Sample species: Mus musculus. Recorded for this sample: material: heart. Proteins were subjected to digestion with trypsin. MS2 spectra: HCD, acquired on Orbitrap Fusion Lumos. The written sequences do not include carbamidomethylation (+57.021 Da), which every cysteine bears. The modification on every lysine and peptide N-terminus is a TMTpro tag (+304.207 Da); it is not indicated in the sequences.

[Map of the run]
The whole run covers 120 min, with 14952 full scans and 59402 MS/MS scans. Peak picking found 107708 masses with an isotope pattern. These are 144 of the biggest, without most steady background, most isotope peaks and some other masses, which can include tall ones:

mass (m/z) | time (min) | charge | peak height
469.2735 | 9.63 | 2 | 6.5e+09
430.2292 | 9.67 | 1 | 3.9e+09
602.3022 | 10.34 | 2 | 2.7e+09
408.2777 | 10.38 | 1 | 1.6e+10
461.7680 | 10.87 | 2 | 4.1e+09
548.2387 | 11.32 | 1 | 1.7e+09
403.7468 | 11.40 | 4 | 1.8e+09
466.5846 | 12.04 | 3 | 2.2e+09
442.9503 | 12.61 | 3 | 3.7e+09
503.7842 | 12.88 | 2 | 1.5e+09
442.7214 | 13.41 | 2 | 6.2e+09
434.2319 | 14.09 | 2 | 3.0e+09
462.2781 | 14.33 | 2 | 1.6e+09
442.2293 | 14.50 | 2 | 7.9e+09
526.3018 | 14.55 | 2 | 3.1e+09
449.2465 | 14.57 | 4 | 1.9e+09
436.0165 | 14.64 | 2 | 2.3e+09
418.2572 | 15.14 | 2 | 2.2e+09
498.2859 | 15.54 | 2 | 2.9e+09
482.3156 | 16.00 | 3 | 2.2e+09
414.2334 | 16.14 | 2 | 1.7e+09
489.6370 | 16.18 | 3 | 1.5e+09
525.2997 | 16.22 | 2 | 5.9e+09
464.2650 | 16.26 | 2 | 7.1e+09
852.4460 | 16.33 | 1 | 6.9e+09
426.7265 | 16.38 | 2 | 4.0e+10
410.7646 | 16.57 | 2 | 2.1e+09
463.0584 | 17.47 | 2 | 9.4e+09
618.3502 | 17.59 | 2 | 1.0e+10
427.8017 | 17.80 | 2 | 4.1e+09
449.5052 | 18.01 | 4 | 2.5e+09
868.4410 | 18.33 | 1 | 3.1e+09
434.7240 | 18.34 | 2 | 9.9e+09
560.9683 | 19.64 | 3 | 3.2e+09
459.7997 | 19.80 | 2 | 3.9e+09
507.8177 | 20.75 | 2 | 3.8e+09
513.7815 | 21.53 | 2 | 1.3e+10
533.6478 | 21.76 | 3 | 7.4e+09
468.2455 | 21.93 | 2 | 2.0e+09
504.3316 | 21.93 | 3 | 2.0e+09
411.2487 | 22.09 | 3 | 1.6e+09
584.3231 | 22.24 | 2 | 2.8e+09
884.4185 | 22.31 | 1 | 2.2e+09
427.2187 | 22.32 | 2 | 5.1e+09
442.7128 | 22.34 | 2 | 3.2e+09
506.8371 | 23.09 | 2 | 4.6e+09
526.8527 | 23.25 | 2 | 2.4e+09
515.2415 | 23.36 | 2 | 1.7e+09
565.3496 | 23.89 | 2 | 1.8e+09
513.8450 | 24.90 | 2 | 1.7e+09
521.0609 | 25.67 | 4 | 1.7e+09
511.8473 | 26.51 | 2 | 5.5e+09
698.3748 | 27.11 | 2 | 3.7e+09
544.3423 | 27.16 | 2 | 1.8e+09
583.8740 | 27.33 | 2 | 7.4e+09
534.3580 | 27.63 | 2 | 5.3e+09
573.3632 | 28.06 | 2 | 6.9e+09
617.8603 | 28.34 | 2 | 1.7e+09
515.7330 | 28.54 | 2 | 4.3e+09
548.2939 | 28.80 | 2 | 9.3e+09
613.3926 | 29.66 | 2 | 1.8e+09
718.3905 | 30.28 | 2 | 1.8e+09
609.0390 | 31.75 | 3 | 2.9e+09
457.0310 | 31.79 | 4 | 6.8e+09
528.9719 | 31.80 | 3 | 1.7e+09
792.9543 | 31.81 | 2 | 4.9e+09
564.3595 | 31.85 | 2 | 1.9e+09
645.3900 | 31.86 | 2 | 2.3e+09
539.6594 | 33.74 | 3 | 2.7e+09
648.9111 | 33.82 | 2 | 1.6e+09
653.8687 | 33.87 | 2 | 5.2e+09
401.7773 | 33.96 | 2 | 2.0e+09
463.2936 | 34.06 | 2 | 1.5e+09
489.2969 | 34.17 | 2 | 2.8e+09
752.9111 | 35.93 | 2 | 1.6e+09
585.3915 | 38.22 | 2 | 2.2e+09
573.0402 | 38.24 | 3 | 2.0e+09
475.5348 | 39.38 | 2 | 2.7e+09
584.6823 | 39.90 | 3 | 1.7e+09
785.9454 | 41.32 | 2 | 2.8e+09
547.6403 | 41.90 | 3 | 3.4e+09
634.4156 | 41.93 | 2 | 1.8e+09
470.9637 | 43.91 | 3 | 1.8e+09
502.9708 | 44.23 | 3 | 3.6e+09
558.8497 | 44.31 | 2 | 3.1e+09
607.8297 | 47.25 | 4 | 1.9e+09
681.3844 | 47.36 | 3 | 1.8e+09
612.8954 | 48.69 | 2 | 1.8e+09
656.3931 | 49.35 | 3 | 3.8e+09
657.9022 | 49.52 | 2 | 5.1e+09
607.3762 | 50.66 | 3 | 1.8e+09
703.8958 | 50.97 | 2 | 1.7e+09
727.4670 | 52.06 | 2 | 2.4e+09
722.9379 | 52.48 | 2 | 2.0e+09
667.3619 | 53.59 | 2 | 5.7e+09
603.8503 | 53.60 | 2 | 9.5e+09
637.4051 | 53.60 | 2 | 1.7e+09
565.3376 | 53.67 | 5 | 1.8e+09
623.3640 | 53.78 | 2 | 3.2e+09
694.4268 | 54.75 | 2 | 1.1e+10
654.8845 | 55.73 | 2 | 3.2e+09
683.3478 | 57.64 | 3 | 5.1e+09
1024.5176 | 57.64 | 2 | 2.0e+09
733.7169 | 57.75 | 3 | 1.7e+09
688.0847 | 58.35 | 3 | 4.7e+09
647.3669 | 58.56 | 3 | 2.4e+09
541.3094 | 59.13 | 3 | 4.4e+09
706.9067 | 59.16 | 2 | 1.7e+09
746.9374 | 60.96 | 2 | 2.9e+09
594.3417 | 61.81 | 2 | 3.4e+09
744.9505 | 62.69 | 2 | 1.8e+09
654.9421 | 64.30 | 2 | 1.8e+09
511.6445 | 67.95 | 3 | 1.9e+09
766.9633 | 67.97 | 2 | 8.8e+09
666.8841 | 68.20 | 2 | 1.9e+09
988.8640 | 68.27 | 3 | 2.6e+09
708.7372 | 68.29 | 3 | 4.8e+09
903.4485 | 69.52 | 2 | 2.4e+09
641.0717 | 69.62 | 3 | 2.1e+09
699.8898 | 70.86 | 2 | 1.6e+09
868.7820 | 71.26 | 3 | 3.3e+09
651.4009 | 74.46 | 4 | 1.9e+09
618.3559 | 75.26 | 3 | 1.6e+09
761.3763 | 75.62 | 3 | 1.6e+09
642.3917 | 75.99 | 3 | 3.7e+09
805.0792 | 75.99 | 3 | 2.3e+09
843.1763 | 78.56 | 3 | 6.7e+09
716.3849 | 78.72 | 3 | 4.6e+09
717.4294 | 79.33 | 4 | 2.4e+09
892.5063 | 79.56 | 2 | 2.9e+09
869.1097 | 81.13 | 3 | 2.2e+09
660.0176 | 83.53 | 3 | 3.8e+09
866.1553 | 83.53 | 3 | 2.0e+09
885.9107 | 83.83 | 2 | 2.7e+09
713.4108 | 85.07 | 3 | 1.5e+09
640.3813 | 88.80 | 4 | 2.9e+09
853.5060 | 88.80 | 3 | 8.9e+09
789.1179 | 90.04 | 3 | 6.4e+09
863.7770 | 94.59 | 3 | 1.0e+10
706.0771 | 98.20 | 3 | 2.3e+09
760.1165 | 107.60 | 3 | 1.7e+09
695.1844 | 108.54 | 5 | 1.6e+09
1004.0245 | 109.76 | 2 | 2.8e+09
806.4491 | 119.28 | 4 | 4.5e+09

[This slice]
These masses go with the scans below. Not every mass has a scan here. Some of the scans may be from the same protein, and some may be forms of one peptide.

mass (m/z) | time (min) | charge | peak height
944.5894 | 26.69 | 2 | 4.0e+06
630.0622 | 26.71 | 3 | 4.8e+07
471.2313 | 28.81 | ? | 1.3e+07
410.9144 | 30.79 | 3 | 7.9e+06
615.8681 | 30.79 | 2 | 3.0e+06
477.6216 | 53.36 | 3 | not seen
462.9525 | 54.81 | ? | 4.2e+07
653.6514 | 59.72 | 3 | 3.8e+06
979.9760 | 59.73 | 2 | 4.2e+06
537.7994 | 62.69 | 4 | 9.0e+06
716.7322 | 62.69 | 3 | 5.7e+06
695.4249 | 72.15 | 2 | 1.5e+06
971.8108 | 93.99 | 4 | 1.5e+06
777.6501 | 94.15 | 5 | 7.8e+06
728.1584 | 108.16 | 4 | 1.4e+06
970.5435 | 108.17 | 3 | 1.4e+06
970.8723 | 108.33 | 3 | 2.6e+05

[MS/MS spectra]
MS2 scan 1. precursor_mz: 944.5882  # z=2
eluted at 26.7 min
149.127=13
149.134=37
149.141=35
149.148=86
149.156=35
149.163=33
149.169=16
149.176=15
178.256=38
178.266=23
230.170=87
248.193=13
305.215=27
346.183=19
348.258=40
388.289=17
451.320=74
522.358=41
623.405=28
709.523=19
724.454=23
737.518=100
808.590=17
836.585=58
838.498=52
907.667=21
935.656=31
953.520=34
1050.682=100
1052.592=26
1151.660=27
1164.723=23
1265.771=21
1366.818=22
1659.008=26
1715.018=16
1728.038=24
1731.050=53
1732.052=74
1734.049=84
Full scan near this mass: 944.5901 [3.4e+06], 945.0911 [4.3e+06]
Fragment annotation: 451.32 = y1+, 522.36 = y2+, 623.41 = y3+, 724.45 = y4+, 838.50 = y5+, 953.52 = y6+, 1052.59 = y7+, 1151.66 = y8+, 737.52 = b1+, 836.59 = b2+, 935.66 = b3+, 1050.68 = b4+, 1164.72 = b5+, 1265.77 = b6+, 1366.82 = b7+, 709.52 = a1+, 808.59 = a2+, 907.67 = a3+, 305.22 = cleaved tag
Best candidate: KVVDNTTAK
ID confidence: high
Next best: none close
Protein: Ras-related protein Rab-1B (Rab1b, Q9D1G1)

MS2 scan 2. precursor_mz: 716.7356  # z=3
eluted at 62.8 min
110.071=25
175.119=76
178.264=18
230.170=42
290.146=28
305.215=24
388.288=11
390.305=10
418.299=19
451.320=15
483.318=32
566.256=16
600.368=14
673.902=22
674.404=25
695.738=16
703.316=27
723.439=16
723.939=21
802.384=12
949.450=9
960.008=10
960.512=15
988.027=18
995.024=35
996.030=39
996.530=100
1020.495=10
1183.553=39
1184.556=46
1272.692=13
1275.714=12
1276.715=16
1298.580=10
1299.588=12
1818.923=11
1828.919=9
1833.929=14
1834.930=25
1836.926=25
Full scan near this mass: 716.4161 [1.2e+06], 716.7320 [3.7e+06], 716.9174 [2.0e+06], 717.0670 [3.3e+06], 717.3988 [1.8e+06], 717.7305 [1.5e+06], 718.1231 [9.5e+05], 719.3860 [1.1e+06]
Fragment annotation: 175.12 = y1+, 290.15 = y2+, 566.26 = y4+, 703.32 = y5+, 802.38 = y6+, 949.45 = y7+, 1020.50 = y8+, 1183.55 = y9+, 1298.58 = y10+, 418.30 = b1+, 483.32 = b3++, 600.37 = b5++, 673.90 = b6++, 723.44 = b7++, 390.31 = a1+, 110.07 = Imm-H, 305.22 = cleaved tag, 674.40 = b6++ isotope, 723.94 = b7++ isotope, 1184.56 = y9+ isotope, 1299.59 = y10+ isotope
Best candidate: LKDYAFVHFEDR
ID confidence: fairly high
Next best: none close
Protein: Heterogeneous nuclear ribonucleoprotein Q (Hnrnpr, Q8VHM5)

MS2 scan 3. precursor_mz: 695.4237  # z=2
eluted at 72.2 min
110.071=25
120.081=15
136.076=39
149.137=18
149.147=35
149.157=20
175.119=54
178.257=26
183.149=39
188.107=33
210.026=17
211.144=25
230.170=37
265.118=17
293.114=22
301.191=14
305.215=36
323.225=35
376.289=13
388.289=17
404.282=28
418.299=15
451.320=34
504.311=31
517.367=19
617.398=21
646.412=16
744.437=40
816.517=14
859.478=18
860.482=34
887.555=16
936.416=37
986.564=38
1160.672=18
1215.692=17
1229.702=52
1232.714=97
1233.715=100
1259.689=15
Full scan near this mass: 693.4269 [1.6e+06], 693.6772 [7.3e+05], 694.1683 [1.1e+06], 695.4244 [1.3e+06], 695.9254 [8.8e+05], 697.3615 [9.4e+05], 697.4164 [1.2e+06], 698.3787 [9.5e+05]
Fragment annotation: 175.12 = y1+, 744.44 = y8+, 986.56 = y10+, 404.28 = b1+, 517.37 = b2+, 646.41 = b3+, 816.52 = b5+, 887.56 = b6+, 376.29 = a1+, 305.22 = cleaved tag
Best candidate: VLEGLAASGLR
ID confidence: high
Next best: none close
Protein: tRNA (guanine(26)-N(2))-dimethyltransferase (Trmt1, Q3TX08)

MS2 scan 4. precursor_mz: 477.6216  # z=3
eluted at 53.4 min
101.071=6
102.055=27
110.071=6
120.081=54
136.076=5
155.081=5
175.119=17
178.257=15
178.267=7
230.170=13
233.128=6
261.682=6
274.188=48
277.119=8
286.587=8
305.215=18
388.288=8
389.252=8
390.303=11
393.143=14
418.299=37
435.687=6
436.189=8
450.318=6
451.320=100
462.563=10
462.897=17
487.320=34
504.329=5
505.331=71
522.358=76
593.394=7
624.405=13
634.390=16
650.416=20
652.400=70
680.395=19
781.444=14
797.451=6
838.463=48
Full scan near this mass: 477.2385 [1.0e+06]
Fragment annotation: 451.32 = y1+, 522.36 = y2+, 261.68 = y2++, 593.39 = y3+, 650.42 = y4+, 418.30 = b1+, 505.33 = b2+, 652.40 = b3+, 781.44 = b4+, 838.46 = b5+, 487.32 = b2-H2O+, 634.39 = b3-H2O+, 390.30 = a1+, 624.41 = a3+, 277.12 = internal FE, 102.06 = Imm-E, 120.08 = Imm-F, 305.22 = cleaved tag
Best candidate: LSFEGAAK
ID confidence: high
Next best: none close
Protein: Centromere protein V (Cenpv, Q9CXS4)

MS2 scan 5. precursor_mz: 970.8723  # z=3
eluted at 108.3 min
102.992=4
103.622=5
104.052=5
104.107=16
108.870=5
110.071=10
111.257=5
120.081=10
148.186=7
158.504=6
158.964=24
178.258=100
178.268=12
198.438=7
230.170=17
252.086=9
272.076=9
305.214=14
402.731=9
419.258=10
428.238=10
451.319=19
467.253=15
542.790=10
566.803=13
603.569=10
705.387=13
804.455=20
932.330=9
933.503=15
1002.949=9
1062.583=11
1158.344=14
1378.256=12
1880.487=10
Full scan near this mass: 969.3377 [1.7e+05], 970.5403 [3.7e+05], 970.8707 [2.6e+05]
Fragment annotation: 451.32 = y1+, 419.26 = b1+, 705.39 = b4+, 804.46 = b5+, 933.50 = b6+, 104.05 = Imm-M, 120.08 = Imm-F, 305.21 = cleaved tag
Best candidate: NATNVEQAFMTMAAEIKK picked at isotope +1
ID confidence: fairly high
Next best: none close
Protein: Ras-related protein Rab-1B (Rab1b, Q9D1G1)

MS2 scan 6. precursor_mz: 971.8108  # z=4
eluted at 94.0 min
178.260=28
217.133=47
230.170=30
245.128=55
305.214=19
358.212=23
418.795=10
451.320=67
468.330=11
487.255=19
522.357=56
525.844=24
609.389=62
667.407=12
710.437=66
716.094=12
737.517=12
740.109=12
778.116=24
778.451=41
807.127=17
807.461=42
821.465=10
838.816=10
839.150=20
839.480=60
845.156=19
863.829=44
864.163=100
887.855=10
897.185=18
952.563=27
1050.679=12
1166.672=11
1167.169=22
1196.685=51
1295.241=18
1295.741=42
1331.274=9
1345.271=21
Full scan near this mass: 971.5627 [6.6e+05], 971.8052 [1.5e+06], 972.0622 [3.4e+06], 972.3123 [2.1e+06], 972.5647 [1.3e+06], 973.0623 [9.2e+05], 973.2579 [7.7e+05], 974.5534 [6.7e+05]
Compared with scan 1, the neutral mass is about 1996.05 Da heavier. Recurring here: that scan's b1+, b4+, y1+ and y2+.
Fragment annotation: 451.32 = y1+, 522.36 = y2+, 609.39 = y3+, 710.44 = y4+, 839.48 = y5+, 952.56 = y6+, 1196.69 = y8+, 1295.74 = y9+, 737.52 = b1+, 418.80 = b2++, 468.33 = b3++, 1050.68 = b4+, 525.84 = b4++, 716.09 = b11+++, 1166.67 = b13++, 778.12 = b13+++, 807.13 = b14+++, 1295.24 = b16++, 863.83 = b16+++, 821.47 = y5-H2O+, 217.13 = internal PF-CO, 245.13 = internal PF, 358.21 = internal PFL, 487.26 = internal PFLE, 305.21 = cleaved tag, 778.45 = b13+++ isotope, 807.46 = b14+++ isotope, 864.16 = b16+++ isotope, 1167.17 = b13++ isotope
Best candidate: KVVDNTTAKEFADSLGVPFLETSAK
ID confidence: high
Next best: none close
Protein: Ras-related protein Rab-1B (Rab1b, Q9D1G1)

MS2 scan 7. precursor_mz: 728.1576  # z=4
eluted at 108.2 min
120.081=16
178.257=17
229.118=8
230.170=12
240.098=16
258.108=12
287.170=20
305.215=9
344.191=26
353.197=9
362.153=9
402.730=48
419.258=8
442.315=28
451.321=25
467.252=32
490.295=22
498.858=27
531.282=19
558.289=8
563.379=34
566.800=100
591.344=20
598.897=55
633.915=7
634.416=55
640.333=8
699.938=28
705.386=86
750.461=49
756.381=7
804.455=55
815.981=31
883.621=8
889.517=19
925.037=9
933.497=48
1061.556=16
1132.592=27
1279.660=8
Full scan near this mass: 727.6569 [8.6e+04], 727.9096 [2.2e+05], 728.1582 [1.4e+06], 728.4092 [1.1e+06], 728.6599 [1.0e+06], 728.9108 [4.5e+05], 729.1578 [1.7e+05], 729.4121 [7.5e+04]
Fragment annotation: 451.32 = y1+, 883.62 = y2+, 442.32 = y2++, 498.86 = y3++, 563.38 = y4++, 598.90 = y5++, 634.42 = y6++, 699.94 = y7++, 750.46 = y8++, 815.98 = y9++, 889.52 = y10++, 925.04 = y11++, 419.26 = b1+, 490.30 = b2+, 591.34 = b3+, 705.39 = b4+, 804.46 = b5+, 933.50 = b6+, 1061.56 = b7+, 1132.59 = b8+, 1279.66 = b9+, 229.12 = internal VE, 240.10 = internal EQ-H2O, 258.11 = internal EQ, 120.08 = Imm-F, 305.22 = cleaved tag
Best candidate: NATNVEQAFMTMAAEIKK
ID confidence: high
Next best: none close
Protein: Ras-related protein Rab-1B (Rab1b, Q9D1G1)

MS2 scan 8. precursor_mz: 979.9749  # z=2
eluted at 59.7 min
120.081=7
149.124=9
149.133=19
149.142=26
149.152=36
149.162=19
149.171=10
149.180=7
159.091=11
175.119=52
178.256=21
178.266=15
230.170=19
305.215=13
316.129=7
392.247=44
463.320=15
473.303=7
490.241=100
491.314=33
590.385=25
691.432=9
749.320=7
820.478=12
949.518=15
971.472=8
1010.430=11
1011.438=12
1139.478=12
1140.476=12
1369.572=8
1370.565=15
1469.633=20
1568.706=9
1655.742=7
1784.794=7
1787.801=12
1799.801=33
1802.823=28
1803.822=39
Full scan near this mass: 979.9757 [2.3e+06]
Fragment annotation: 175.12 = y1+, 490.24 = y3+, 749.32 = y6+, 1010.43 = y8+, 1139.48 = y9+, 1369.57 = y11+, 392.25 = b1+, 491.31 = b2+, 590.39 = b3+, 691.43 = b4+, 820.48 = b5+, 949.52 = b6+, 473.30 = b2-H2O+, 463.32 = a2+, 971.47 = prec-NH3++, 316.13 = internal WE, 120.08 = Imm-F, 159.09 = Imm-W, 305.22 = cleaved tag, 1011.44 = y8+ isotope, 1140.48 = y9+ isotope
Best candidate: SVVTEEFNGSDWER
ID confidence: high
Next best: none close
Protein: Centromere protein V (Cenpv, Q9CXS4)

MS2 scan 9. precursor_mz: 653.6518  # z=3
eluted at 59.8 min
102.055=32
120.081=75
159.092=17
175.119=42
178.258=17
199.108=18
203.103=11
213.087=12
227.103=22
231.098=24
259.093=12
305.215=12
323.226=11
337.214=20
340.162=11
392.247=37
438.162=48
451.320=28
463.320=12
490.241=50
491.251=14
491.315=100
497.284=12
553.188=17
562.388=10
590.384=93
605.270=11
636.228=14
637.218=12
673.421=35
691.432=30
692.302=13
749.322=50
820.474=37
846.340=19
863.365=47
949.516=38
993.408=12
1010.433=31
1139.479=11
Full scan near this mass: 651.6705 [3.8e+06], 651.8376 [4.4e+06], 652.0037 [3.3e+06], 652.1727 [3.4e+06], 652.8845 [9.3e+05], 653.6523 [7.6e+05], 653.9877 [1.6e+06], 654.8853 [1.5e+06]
The same neutral mass as scan 8, in a different charge state and at about the same time. The peaks in common include scan 8's b4+, b5+, b6+, y1+, y3+, y6+, y8+ and y9+.
Fragment annotation: 175.12 = y1+, 490.24 = y3+, 605.27 = y4+, 692.30 = y5+, 749.32 = y6+, 863.37 = y7+, 1010.43 = y8+, 1139.48 = y9+, 392.25 = b1+, 491.32 = b2+, 590.38 = b3+, 691.43 = b4+, 820.47 = b5+, 949.52 = b6+, 846.34 = y7-NH3+, 993.41 = y8-NH3+, 673.42 = b4-H2O+, 463.32 = a2+, 562.39 = a3+, 203.10 = internal TE-CO, 213.09 = internal TE-H2O, 231.10 = internal TE, 259.09 = internal EE, 102.06 = Imm-E, 120.08 = Imm-F, 159.09 = Imm-W, 305.22 = cleaved tag
Best candidate: SVVTEEFNGSDWER
ID confidence: high
Next best: none close
Protein: Centromere protein V (Cenpv, Q9CXS4)

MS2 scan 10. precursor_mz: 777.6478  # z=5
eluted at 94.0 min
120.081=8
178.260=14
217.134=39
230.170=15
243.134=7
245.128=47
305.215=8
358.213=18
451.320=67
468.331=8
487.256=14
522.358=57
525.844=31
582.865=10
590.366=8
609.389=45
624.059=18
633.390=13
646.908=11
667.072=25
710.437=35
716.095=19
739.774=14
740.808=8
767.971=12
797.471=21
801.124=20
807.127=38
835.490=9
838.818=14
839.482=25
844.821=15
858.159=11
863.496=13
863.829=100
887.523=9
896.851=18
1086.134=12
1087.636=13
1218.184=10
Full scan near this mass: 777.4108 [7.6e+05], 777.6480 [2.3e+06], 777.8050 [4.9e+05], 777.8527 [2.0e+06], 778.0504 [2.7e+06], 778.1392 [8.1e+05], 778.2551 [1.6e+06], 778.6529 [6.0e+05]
The same neutral mass as scan 6, in a different charge state and at about the same time. The peaks in common include that scan's b11+++, b14+++, b16+++, y1+, y2+, y3+, y4+ and y5+.
Fragment annotation: 451.32 = y1+, 522.36 = y2+, 609.39 = y3+, 710.44 = y4+, 839.48 = y5+, 468.33 = b3++, 525.84 = b4++, 582.87 = b5++, 633.39 = b6++, 624.06 = b9+++, 667.07 = b10+++, 716.10 = b11+++, 739.77 = b12+++, 807.13 = b14+++, 844.82 = b15+++, 863.83 = b16+++, 896.85 = b17+++, 217.13 = internal PF-CO, 243.13 = internal LE, 245.13 = internal PF, 358.21 = internal PFL, 487.26 = internal PFLE, 120.08 = Imm-F, 305.22 = cleaved tag
Best candidate: KVVDNTTAKEFADSLGVPFLETSAK
ID confidence: high
Next best: none close
Protein: Ras-related protein Rab-1B (Rab1b, Q9D1G1)

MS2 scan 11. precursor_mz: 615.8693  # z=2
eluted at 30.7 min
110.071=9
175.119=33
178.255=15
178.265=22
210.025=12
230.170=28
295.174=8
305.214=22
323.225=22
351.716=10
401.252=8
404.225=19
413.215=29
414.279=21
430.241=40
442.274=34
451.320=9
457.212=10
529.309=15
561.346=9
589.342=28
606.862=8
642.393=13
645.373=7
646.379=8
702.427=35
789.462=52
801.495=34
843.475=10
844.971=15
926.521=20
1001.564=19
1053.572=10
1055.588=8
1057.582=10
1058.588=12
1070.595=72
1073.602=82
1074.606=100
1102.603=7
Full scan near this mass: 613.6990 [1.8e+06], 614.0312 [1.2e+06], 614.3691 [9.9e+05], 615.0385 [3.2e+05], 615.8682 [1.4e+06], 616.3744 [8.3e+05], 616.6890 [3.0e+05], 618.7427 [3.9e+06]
Fragment annotation: 175.12 = y1+, 430.24 = y4+, 529.31 = y5+, 642.39 = y6+, 789.46 = y7+, 442.27 = b1+, 589.34 = b2+, 702.43 = b3+, 801.50 = b4+, 401.25 = b4++, 413.22 = y4-NH3+, 414.28 = a1+, 561.35 = a2+, 606.86 = prec-H2O++, 110.07 = Imm-H, 305.21 = cleaved tag
Best candidate: HFIVPASR
ID confidence: high
Next best: none close
Protein: Centromere protein V (Cenpv, Q9CXS4)

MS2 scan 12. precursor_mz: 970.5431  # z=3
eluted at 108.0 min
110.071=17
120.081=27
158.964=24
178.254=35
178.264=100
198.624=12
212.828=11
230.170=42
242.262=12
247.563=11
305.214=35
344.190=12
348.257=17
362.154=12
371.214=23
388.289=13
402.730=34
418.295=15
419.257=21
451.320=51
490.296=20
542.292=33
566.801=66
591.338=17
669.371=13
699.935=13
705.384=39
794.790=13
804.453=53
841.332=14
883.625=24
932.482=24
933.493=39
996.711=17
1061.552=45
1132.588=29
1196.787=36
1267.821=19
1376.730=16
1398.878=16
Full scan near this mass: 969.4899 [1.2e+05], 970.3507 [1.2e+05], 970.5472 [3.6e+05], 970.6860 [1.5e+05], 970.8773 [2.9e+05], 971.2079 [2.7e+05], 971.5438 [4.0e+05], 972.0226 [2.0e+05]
The same neutral mass as scan 7, in a different charge state and at about the same time. Recurring here: that scan's b4+, b5+, b6+, b7+, b8+, y1+, y2+ and y7++.
Fragment annotation: 451.32 = y1+, 883.63 = y2+, 996.71 = y3+, 1196.79 = y5+, 1267.82 = y6+, 1398.88 = y7+, 699.94 = y7++, 419.26 = b1+, 490.30 = b2+, 591.34 = b3+, 705.38 = b4+, 804.45 = b5+, 933.49 = b6+, 1061.55 = b7+, 1132.59 = b8+, 120.08 = Imm-F, 305.21 = cleaved tag
Best candidate: NATNVEQAFMTMAAEIKK
ID confidence: high
Next best: none close
Protein: Ras-related protein Rab-1B (Rab1b, Q9D1G1)

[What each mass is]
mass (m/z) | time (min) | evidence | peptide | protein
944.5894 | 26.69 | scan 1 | KVVDNTTAK | Rab1b
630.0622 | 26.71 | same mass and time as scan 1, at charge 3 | KVVDNTTAK | Rab1b
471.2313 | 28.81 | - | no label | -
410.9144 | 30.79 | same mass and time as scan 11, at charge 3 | HFIVPASR | Cenpv
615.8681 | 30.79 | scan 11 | HFIVPASR | Cenpv
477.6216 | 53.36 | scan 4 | LSFEGAAK | Cenpv
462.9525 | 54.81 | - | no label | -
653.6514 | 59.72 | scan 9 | SVVTEEFNGSDWER | Cenpv
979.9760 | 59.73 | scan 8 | SVVTEEFNGSDWER | Cenpv
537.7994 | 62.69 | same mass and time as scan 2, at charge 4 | LKDYAFVHFEDR | Hnrnpr
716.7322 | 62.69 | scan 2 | LKDYAFVHFEDR | Hnrnpr
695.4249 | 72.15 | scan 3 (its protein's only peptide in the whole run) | VLEGLAASGLR | Trmt1 (rests on one peptide)
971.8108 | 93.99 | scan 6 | KVVDNTTAKEFADSLGVPFLETSAK | Rab1b
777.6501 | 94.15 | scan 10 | KVVDNTTAKEFADSLGVPFLETSAK | Rab1b
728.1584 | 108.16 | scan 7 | NATNVEQAFMTMAAEIKK | Rab1b
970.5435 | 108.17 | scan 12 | NATNVEQAFMTMAAEIKK | Rab1b
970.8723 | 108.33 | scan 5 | NATNVEQAFMTMAAEIKK picked at isotope +1 | Rab1b

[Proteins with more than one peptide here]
- Scans 1, 5, 6, 7, 10 and 12: 3 peptides of Ras-related protein Rab-1B (Rab1b, Q9D1G1). These scans cover residues 129-171 of its 201 residues.
- Scans 4, 8, 9 and 11: 3 peptides of Centromere protein V (Cenpv, Q9CXS4). These scans cover residues 104-111, 161-168 and 225-238 of its 252 residues.